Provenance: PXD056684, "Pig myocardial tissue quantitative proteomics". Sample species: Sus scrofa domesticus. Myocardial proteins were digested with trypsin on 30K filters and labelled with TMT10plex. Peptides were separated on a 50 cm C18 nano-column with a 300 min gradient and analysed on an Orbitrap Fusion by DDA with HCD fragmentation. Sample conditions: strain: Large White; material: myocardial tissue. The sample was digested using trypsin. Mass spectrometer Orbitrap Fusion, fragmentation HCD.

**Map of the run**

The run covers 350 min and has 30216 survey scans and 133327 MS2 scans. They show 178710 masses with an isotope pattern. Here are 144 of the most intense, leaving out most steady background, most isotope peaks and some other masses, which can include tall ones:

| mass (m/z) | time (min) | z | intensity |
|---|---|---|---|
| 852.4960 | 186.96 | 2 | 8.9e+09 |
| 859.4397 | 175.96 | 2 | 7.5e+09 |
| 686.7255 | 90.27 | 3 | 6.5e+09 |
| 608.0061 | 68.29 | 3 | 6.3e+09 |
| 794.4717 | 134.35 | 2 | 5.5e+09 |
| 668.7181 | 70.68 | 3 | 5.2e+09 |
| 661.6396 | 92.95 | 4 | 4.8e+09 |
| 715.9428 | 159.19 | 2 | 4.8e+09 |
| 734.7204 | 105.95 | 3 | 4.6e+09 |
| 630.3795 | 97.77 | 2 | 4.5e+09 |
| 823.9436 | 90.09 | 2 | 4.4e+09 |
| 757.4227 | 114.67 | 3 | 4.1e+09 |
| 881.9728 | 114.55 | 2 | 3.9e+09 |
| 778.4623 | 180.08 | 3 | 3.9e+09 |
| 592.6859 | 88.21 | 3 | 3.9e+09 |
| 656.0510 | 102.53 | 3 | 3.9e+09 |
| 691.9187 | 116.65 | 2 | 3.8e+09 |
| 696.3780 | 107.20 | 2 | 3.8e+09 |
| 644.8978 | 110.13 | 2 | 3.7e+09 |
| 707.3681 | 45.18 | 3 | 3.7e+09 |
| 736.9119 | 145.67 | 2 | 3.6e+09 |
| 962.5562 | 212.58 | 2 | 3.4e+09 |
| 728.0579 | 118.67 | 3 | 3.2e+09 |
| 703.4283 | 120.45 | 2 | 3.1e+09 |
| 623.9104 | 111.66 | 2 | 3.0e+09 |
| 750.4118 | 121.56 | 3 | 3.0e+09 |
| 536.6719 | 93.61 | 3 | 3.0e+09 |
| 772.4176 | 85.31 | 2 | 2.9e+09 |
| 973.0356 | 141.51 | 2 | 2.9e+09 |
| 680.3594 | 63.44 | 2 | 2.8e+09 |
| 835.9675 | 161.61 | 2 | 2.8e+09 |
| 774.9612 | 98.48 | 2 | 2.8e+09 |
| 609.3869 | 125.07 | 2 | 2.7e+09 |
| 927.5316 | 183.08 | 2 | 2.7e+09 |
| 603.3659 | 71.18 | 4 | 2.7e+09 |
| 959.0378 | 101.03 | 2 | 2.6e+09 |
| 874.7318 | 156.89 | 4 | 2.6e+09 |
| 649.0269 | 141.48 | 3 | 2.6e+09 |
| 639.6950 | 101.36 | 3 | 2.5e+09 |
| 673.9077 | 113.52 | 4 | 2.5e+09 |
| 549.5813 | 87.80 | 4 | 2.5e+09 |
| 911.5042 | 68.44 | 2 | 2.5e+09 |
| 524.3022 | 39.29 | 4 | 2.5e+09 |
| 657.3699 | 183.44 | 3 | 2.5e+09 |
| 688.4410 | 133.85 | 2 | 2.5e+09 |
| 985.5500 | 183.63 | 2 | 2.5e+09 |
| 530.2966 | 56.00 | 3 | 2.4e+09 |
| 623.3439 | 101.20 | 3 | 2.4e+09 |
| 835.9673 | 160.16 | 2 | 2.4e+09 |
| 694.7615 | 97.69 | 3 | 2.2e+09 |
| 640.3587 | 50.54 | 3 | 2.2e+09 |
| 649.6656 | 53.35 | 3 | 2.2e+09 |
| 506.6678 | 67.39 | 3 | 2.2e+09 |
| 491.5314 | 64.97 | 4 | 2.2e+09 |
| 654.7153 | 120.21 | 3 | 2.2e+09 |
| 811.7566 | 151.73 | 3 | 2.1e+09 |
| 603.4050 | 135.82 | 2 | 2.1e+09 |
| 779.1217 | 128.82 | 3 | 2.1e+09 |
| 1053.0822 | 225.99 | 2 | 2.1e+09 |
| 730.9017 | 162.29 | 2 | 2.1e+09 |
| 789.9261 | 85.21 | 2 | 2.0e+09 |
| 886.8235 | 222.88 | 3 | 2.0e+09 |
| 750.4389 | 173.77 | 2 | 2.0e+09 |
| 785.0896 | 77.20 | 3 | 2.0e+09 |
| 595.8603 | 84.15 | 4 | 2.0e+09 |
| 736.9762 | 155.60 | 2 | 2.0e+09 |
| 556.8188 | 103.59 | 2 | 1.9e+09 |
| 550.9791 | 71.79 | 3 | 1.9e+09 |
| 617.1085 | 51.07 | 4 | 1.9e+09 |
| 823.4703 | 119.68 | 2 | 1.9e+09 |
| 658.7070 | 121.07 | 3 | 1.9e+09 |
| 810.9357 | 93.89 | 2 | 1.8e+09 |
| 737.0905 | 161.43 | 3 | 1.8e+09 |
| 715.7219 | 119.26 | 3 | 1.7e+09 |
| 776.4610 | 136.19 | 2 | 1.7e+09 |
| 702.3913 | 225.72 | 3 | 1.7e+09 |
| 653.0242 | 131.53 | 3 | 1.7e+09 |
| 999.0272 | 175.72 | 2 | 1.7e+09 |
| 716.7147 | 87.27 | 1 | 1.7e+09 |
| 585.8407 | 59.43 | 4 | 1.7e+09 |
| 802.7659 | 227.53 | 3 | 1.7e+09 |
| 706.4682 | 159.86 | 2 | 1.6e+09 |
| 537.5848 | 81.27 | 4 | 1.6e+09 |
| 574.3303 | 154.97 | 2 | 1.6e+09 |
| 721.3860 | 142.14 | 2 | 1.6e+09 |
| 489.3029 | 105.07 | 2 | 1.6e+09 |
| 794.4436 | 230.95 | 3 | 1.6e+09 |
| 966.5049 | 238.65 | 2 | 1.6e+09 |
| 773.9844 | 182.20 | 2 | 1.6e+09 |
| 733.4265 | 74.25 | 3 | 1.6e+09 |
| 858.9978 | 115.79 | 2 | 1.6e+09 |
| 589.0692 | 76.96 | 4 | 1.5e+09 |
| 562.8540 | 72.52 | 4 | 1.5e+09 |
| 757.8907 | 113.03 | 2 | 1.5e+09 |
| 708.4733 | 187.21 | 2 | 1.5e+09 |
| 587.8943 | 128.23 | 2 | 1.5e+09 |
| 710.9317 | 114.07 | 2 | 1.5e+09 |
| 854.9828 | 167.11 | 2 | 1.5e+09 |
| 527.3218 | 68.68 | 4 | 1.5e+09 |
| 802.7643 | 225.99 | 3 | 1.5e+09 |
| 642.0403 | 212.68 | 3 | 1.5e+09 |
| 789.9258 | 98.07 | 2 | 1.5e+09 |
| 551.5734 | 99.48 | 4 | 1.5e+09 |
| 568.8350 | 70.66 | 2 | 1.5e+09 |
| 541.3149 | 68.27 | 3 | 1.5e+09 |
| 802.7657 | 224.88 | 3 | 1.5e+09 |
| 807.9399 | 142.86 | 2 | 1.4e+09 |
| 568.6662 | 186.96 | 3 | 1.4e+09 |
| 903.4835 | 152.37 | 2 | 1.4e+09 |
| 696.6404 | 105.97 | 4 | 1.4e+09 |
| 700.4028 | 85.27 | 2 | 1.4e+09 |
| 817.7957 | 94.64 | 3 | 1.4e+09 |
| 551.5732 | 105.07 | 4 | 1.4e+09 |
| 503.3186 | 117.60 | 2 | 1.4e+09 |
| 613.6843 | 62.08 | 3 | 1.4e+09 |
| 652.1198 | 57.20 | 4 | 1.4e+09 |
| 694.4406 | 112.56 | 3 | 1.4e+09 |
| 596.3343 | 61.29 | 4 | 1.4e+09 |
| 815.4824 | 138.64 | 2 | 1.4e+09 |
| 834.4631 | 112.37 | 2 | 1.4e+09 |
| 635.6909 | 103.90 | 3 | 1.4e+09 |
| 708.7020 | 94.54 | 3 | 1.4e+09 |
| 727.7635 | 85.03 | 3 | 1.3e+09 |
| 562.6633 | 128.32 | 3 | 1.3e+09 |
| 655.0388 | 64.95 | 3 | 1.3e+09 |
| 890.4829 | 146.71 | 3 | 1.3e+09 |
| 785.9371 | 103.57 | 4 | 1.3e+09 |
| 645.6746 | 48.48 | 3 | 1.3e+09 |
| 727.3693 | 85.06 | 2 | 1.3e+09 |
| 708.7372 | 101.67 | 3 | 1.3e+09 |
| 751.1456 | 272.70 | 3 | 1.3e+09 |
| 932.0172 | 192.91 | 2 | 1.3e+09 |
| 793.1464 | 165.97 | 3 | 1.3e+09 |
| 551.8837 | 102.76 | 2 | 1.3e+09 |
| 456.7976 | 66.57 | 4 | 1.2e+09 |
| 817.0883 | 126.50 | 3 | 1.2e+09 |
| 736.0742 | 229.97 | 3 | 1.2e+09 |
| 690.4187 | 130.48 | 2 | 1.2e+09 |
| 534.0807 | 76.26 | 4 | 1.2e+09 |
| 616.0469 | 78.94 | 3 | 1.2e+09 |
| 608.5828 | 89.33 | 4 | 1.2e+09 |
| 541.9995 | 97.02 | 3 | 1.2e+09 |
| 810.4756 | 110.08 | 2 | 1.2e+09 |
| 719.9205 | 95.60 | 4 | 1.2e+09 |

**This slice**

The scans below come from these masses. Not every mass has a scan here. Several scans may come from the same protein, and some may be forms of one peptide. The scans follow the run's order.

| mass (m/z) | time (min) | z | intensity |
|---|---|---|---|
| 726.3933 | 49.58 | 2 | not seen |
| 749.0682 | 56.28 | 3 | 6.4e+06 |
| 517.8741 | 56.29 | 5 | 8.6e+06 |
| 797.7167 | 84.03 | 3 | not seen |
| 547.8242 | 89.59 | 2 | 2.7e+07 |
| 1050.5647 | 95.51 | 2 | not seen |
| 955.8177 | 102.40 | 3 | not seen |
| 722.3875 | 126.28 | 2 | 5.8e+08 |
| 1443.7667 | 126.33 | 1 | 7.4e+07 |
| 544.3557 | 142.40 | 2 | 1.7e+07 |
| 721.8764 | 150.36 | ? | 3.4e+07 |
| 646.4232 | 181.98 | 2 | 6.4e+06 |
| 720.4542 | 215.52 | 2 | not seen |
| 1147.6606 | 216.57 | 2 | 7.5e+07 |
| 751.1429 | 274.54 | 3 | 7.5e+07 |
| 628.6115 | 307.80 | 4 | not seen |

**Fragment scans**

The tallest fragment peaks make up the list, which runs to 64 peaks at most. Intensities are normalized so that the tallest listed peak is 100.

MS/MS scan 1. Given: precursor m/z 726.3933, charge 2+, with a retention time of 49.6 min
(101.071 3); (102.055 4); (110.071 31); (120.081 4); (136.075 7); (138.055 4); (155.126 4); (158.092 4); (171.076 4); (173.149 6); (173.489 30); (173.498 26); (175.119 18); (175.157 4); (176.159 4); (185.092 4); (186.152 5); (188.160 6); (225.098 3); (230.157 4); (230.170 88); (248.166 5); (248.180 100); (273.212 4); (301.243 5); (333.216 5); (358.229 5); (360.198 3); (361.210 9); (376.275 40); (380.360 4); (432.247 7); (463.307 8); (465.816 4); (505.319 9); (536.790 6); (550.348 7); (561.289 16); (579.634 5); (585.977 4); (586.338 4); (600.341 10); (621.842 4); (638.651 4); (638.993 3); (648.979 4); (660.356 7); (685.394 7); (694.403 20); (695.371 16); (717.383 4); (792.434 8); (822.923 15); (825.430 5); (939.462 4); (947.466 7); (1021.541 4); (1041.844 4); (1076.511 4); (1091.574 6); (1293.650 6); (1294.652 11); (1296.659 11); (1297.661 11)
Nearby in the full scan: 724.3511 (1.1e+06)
Proposed peptide: [TMT6plex]-MAEVSAEEK[TMT6plex]
Conf.: 0.99
Protein: Calmodulin regulated spectrin associated protein 1 (CAMSAP1, A0A8D1K8H0)
Explained peaks: imm(E) 102.055, intact tag 230.170, a1 333.216, b1 361.210, y1 376.275, b2 432.247, y2 505.319, b3 561.289, b4 660.356, prec-H2O++ 717.383, y5 792.434, b7 947.466, b8 1076.511, y8 1091.574

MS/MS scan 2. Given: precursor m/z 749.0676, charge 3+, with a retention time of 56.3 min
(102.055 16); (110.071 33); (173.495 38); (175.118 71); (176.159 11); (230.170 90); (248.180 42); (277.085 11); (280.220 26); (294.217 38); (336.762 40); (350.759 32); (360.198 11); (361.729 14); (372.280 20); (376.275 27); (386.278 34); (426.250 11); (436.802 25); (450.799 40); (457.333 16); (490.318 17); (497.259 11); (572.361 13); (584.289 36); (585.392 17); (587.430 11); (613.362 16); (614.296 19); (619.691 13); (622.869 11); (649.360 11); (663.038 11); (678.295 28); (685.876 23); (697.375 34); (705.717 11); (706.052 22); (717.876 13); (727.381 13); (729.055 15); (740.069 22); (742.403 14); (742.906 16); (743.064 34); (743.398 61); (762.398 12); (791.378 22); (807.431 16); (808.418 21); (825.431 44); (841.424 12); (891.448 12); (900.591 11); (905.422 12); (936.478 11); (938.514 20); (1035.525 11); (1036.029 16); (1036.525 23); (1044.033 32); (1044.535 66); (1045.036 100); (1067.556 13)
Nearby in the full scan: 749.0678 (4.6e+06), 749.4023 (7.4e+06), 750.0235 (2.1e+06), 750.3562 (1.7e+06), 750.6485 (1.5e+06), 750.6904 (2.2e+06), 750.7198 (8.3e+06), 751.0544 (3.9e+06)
Proposed peptide: no peptide assigned
A peptide near this m/z would explain some peaks: [TMT6plex]-M[Oxidation]EGDLNEM[Oxidation]EIQLSHANR, charge 3, m/z 750.02; its peaks: y1 175.118, y3 360.198, y4 497.259, y5 584.289, b4 678.295, y6 697.375, b5 791.378, y7 825.431, b6 905.422, y8 938.514, y9 1067.556

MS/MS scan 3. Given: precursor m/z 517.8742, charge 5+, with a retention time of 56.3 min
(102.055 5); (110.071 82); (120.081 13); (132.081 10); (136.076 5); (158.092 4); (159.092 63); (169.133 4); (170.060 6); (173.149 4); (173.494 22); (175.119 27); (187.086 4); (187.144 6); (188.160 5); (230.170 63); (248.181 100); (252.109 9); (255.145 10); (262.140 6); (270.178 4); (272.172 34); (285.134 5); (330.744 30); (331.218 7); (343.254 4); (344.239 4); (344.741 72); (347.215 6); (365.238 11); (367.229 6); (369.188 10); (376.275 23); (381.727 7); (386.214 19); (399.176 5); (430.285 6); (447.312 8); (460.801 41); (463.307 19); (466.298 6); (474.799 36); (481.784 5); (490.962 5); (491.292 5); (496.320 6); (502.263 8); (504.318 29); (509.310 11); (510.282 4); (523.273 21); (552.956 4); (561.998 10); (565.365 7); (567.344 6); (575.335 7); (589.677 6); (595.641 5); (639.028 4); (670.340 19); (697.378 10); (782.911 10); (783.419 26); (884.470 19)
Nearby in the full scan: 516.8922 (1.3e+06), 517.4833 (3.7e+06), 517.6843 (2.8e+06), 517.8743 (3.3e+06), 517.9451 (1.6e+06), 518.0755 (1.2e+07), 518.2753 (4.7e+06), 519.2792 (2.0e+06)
Proposed peptide: [TMT6plex]-TK[TMT6plex]PYSWGDGNHTLFHNPR
Conf.: 0.99
Protein: Cytochrome c oxidase subunit (COX6A2, A0A8D0PWV3)
Explained peaks: imm(H) 110.071, imm(F) 120.081, imm(Y) 136.076, y1-NH3 158.092, imm(W) 159.092, y1 175.119, intact tag 230.170, NH internal 252.109, y2-NH3 255.145, y4++ 262.140, y2 272.172, FH internal 285.134, b1 331.218, b2++ 344.741, y3-NH3 369.188, y3 386.214, FHN internal 399.176, b4++ 474.799, y8-H2O++ 502.263, b5-H2O++ 509.310, y4 523.273, y5 670.340, b8++ 697.378, b10++ 782.911, y6 783.419, y7 884.470

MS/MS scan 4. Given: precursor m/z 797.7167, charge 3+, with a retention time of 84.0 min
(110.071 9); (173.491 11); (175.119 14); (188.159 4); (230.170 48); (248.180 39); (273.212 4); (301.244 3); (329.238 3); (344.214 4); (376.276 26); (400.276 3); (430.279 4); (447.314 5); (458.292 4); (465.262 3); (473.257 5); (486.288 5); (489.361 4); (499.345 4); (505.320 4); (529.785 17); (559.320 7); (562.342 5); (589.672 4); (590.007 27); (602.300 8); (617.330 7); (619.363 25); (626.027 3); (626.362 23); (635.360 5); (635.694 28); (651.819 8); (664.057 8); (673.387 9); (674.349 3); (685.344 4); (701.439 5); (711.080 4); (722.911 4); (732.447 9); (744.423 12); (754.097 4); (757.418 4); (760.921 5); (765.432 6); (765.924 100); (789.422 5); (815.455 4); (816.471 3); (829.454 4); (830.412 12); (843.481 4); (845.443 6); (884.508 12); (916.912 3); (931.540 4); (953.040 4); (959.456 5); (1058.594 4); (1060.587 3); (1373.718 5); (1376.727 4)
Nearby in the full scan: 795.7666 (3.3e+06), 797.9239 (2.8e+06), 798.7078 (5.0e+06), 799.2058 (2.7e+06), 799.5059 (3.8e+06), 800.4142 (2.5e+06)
Proposed peptide: [TMT6plex]-ANAMLDEDEDERVDEAALR
Conf.: 0.90
Protein: Calmodulin regulated spectrin associated protein 1 (CAMSAP1, A0A8D1K8H0)
Explained peaks: y1 175.119, intact tag 230.170, a1 273.212, y4 430.279, a3 458.292, y8++ 465.262, b3 486.288, y9++ 529.785, y5 559.320, b4 617.330, y11++ 651.819, y6 674.349, b6 845.443, b14++ 916.912

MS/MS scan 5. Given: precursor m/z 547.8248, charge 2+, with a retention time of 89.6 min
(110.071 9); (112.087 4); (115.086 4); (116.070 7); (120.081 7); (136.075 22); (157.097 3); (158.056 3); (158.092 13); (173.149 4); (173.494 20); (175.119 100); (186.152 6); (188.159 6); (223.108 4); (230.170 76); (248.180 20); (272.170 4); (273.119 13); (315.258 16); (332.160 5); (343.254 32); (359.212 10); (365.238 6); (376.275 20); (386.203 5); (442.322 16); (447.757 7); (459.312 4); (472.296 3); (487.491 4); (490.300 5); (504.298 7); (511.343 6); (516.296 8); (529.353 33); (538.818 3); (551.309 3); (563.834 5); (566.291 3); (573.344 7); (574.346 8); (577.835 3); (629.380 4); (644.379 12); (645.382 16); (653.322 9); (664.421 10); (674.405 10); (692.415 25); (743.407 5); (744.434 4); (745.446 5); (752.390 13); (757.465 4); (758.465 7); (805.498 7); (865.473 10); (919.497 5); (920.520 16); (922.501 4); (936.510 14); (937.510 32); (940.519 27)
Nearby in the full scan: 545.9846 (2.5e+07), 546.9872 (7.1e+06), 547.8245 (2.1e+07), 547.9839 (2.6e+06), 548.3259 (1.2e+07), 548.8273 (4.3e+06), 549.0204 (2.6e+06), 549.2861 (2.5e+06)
Proposed peptide: [TMT6plex]-LVSYLDR
Conf.: 0.99
Protein: Prosaposin (A0A8D1VTM6)
Explained peaks: imm(R-NH3) 112.087, imm(Y) 136.075, y1-NH3 158.092, y1 175.119, intact tag 230.170, y2-NH3 273.119, a1 315.258, b1 343.254, y3-NH3 386.203, b2 442.322, b3-H2O 511.343, b3 529.353, prec-H2O++ 538.818, y4 566.291, y5 653.322, a4 664.421, b4-H2O 674.405, b4 692.415, y6 752.390, b5 805.498, b6 920.520

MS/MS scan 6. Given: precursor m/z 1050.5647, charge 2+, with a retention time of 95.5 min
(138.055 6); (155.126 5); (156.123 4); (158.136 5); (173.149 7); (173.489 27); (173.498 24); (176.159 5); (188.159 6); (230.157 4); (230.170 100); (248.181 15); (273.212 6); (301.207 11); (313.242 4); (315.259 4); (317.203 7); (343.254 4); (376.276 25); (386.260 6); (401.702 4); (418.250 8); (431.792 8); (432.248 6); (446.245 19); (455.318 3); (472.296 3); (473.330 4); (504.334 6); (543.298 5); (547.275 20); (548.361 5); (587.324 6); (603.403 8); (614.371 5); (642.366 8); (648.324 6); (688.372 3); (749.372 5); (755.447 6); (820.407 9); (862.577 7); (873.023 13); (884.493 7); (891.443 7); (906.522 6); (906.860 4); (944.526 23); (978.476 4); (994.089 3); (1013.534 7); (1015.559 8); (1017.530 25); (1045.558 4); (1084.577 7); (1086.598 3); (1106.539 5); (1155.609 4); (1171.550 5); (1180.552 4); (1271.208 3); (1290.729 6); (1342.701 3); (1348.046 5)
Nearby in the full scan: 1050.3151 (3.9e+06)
Proposed peptide: [TMT6plex]-SEPVLEEAAPEDVQK[TMT6plex] selected as M+1
Conf.: 0.99
Protein: Ras GTPase-activating protein-binding protein 1 (G3BP1, A0A286ZTN5)
Explained peaks: intact tag 230.170, b1 317.203, y1 376.276, a2 418.250, b2 446.245, y2 504.334, b3 543.298, y3 603.403, a4 614.371, b4 642.366, b5 755.447, b6 884.493, y6 944.526, b7 1013.534, y7 1015.559, b8 1084.577, y8 1086.598, b9 1155.609

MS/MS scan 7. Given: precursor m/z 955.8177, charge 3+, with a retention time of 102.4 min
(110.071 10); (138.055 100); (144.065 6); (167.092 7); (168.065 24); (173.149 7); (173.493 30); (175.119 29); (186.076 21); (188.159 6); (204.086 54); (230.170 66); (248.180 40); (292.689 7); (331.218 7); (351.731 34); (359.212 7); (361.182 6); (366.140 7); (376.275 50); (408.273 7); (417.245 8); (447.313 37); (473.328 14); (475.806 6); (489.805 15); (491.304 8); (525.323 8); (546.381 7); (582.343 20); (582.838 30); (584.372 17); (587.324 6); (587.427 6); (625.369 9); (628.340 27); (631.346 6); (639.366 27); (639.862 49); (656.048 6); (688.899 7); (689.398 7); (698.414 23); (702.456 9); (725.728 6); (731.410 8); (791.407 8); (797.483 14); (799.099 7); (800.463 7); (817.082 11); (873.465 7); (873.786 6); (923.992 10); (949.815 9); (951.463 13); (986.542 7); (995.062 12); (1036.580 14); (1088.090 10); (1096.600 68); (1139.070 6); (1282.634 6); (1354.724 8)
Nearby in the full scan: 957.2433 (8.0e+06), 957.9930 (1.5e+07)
Proposed peptide: [TMT6plex]-TNSTFVEALVNHAK[TMT6plex], glycosylated (about 876 Da of glycan, composition uncertain)
Conf.: 0.90
Protein: Prosaposin (A0A8D1VTM6)
Explained peaks: imm(H) 110.071, HexNAc fragment 138.055, HexNAc fragment 144.065, HexNAc-2H2O 168.065, HexNAc-H2O 186.076, HexNAc 204.086, intact tag 230.170, y3++ 292.689, b1 331.218, HexHexNAc 366.140, y1 376.275, y2 447.313, y7++ 491.304, y3 584.372, y4 698.414, Y1+++ 731.410, y5 797.483, Y2+++ 799.099, Y0++ 995.062, Y1++ 1096.600

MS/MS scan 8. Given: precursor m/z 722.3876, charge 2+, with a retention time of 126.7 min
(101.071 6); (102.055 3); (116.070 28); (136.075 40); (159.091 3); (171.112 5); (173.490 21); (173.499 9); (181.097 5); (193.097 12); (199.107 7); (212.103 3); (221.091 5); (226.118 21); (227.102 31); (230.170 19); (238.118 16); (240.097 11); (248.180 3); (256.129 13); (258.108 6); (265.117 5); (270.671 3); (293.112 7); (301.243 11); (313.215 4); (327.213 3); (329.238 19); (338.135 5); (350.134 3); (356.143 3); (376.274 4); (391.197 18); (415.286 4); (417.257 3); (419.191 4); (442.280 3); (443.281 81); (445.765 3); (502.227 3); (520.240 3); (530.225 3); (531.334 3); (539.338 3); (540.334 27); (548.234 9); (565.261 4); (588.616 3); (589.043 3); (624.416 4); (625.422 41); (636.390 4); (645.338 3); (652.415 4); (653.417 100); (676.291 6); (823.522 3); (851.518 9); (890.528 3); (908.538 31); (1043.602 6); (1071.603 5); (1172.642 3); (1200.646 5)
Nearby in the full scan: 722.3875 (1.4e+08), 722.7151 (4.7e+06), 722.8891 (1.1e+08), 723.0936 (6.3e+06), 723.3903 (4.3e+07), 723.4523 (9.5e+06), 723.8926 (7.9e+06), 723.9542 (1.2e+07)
Proposed peptide: [TMT6plex]-VNPLPTGYEQP
Conf.: 0.99
Protein: Cytochrome c oxidase subunit (COX6A2, A0A8D0PWV3)
Explained peaks: imm(Q) 101.071, imm(E) 102.055, y1 116.070, imm(Y) 136.075, PT-CO internal 171.112, PT-H2O internal 181.097, GY-CO internal 193.097, PT internal 199.107, NP internal 212.103, GY internal 221.091, y2-H2O 226.118, y2-NH3 227.102, intact tag 230.170, PTG-H2O internal 238.118, EQ-H2O internal 240.097, PTG internal 256.129, EQ internal 258.108, YE-CO internal 265.117, YE internal 293.112, a1 301.243, b1 329.238, GYE internal 350.134, y3-NH3 356.143, a2 415.286, PTGY internal 419.191, b2 443.281, b3 540.334, PTGYE internal 548.234, a4 625.422, b4-NH3 636.390, b4 653.417, y6-H2O 676.291, a6 823.522, b6 851.518, b7-H2O 890.528, b7 908.538, a8 1043.602, b8 1071.603, a9 1172.642, b9 1200.646

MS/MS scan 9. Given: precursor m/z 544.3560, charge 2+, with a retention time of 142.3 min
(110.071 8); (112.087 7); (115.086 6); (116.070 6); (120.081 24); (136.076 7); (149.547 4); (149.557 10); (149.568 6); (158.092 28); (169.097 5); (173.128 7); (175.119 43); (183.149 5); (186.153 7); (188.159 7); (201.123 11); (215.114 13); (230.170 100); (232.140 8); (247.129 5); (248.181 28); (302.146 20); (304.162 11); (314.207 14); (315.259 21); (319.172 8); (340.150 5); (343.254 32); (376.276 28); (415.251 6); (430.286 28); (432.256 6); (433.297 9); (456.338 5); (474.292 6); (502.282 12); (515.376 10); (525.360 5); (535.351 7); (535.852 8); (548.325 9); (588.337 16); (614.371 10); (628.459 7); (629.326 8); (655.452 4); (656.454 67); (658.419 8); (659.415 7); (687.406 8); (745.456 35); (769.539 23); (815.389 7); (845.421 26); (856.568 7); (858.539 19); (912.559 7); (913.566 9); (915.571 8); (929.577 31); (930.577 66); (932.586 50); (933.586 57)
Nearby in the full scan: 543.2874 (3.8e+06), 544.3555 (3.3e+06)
Proposed peptide: [TMT6plex]-LSLLLSGR
Conf.: 0.99
Protein: Popeye domain containing 2 (POPDC2, F1SPB4)
Explained peaks: imm(R-NH3) 112.087, y1-NH3 158.092, y1 175.119, y2-NH3 215.114, intact tag 230.170, y2 232.140, y3-NH3 302.146, SLL internal 314.207, a1 315.259, y3 319.172, b1 343.254, b2 430.286, y4 432.256, a3 515.376, b3-H2O 525.360, prec-H2O++ 535.351, prec-H2O++ 13C 535.852, a4 628.459, b4 656.454, y6 658.419, y7 745.456, b5 769.539, b6 856.568

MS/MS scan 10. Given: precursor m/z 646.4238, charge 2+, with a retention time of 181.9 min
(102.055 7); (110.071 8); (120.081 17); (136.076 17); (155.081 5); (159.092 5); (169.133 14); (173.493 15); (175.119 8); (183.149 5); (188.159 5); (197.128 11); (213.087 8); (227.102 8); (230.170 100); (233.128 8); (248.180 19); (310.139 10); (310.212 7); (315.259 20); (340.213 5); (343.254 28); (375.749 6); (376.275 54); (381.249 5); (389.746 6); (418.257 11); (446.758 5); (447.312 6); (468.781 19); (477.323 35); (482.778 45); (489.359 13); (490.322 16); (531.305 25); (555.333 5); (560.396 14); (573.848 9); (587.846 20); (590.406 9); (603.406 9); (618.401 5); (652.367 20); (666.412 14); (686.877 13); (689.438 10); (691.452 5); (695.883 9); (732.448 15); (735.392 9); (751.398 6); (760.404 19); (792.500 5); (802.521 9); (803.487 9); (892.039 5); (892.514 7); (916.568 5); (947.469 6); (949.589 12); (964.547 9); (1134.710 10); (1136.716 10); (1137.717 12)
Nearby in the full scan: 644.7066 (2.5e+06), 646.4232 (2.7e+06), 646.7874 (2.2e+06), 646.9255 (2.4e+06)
Proposed peptide: [TMT6plex]-LFLEALK[TMT6plex]
Conf.: 0.50
Also possible: [TMT6plex]-LFIEALK[TMT6plex] (0.50)
Protein: Zinc finger protein 618 (A0A480KHC9)
Explained peaks under the best match: imm(E) 102.055, imm(F) 120.081, intact tag 230.170, a1 315.259, b1 343.254, y1 376.275, y2 489.359, b2 490.322, y3 560.396, b3 603.406, y4 689.438, b4 732.448, y5 802.521, b5 803.487, b6 916.568, y6 949.589

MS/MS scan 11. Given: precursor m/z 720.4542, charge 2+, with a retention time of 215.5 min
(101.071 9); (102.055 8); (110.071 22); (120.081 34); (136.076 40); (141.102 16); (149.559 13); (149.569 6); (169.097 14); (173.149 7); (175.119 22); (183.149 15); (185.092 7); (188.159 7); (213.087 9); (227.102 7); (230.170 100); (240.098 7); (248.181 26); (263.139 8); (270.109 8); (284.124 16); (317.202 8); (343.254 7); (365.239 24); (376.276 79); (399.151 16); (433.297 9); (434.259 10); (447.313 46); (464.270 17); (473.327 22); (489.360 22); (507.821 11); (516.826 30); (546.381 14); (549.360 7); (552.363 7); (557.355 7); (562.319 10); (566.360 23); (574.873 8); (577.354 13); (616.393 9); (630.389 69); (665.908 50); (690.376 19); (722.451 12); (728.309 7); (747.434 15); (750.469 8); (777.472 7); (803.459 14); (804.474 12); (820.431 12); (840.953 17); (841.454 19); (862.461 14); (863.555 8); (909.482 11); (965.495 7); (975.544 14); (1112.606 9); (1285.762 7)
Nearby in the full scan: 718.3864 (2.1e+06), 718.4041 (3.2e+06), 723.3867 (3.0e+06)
Proposed peptide: [TMT6plex]-SFILNFIK[TMT6plex]
Conf.: 0.99
Protein: Vitamin K-dependent protein C (PROC, Q9GLP2)
Explained peaks: imm(F) 120.081, intact tag 230.170, b1 317.202, y1 376.276, b2 464.270, y2 489.360, a3 549.360, b3 577.354, y4 750.469, b5 804.474, y5 863.555

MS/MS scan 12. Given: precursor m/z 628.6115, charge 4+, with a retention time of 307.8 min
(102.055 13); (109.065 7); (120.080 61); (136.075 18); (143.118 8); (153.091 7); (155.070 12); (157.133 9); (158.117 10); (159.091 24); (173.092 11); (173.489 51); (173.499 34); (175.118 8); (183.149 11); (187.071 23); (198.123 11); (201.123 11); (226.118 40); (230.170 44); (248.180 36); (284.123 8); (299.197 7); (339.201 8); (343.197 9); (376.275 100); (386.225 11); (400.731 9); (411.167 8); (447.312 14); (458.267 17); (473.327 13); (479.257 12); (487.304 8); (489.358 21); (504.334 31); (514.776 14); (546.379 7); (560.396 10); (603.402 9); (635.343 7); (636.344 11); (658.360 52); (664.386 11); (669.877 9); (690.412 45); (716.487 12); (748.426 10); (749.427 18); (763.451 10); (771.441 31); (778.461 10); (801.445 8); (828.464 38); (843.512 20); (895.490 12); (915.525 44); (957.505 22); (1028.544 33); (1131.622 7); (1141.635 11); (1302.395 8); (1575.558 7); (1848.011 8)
Proposed peptide: [TMT6plex]-EIADLGEALATAVIPQWQK[TMT6plex]
Conf.: 0.99
Protein: Alanine--tRNA ligase (AARS, A0A4X1ST55)
Explained peaks: imm(E) 102.055, imm(W) 159.091, intact tag 230.170, IPQ internal 339.201, ATAV internal 343.197, y1 376.275, y5++ 458.267, y2-NH3 487.304, y2 504.334, b4 658.360, y3 690.412, b5 771.441, y4-NH3 801.445, b6 828.464, y5 915.525, b7 957.505, b8 1028.544, b9 1141.635

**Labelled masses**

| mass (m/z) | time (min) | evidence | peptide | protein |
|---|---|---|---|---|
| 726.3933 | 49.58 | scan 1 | [TMT6plex]-MAEVSAEEK[TMT6plex] | CAMSAP1 |
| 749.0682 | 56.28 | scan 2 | unknown | - |
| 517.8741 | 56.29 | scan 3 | [TMT6plex]-TK[TMT6plex]PYSWGDGNHTLFHNPR | COX6A2 |
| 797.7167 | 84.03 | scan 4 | [TMT6plex]-ANAMLDEDEDERVDEAALR | CAMSAP1 |
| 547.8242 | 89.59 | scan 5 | [TMT6plex]-LVSYLDR | Prosaposin (A0A8D1VTM6) |
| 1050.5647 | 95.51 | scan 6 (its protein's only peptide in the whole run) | [TMT6plex]-SEPVLEEAAPEDVQK[TMT6plex] selected as M+1 | G3BP1 (rests on one peptide) |
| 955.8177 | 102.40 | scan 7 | [TMT6plex]-TNSTFVEALVNHAK[TMT6plex] carrying about 876 Da of N-glycan of unsettled composition | Prosaposin (A0A8D1VTM6) |
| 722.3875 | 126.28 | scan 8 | [TMT6plex]-VNPLPTGYEQP | COX6A2 |
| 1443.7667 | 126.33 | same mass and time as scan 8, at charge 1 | [TMT6plex]-VNPLPTGYEQP | COX6A2 |
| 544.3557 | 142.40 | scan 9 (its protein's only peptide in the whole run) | [TMT6plex]-LSLLLSGR | POPDC2 (rests on one peptide) |
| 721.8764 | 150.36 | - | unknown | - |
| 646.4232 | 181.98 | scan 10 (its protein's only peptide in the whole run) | [TMT6plex]-LFLEALK[TMT6plex] (I or L uncertain) | Zinc finger protein 618 (A0A480KHC9) (rests on one peptide) |
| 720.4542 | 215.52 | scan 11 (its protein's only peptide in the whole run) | [TMT6plex]-SFILNFIK[TMT6plex] | PROC (rests on one peptide) |
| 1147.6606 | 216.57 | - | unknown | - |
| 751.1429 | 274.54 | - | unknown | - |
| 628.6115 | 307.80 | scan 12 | [TMT6plex]-EIADLGEALATAVIPQWQK[TMT6plex] | AARS |

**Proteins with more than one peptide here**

- Scans 1 and 4: 2 peptides of Calmodulin regulated spectrin associated protein 1 (CAMSAP1, A0A8D1K8H0). These scans cover residues 163-171 and 240-258 of its 1968 residues.
- Scans 3 and 8: 2 peptides of Cytochrome c oxidase subunit (COX6A2, A0A8D0PWV3). These scans cover residues 136-164 of its 164 residues.
- Scans 5 and 7: 2 peptides of Prosaposin (A0A8D1VTM6). These scans cover residues 265-278 and 447-453 of its 556 residues.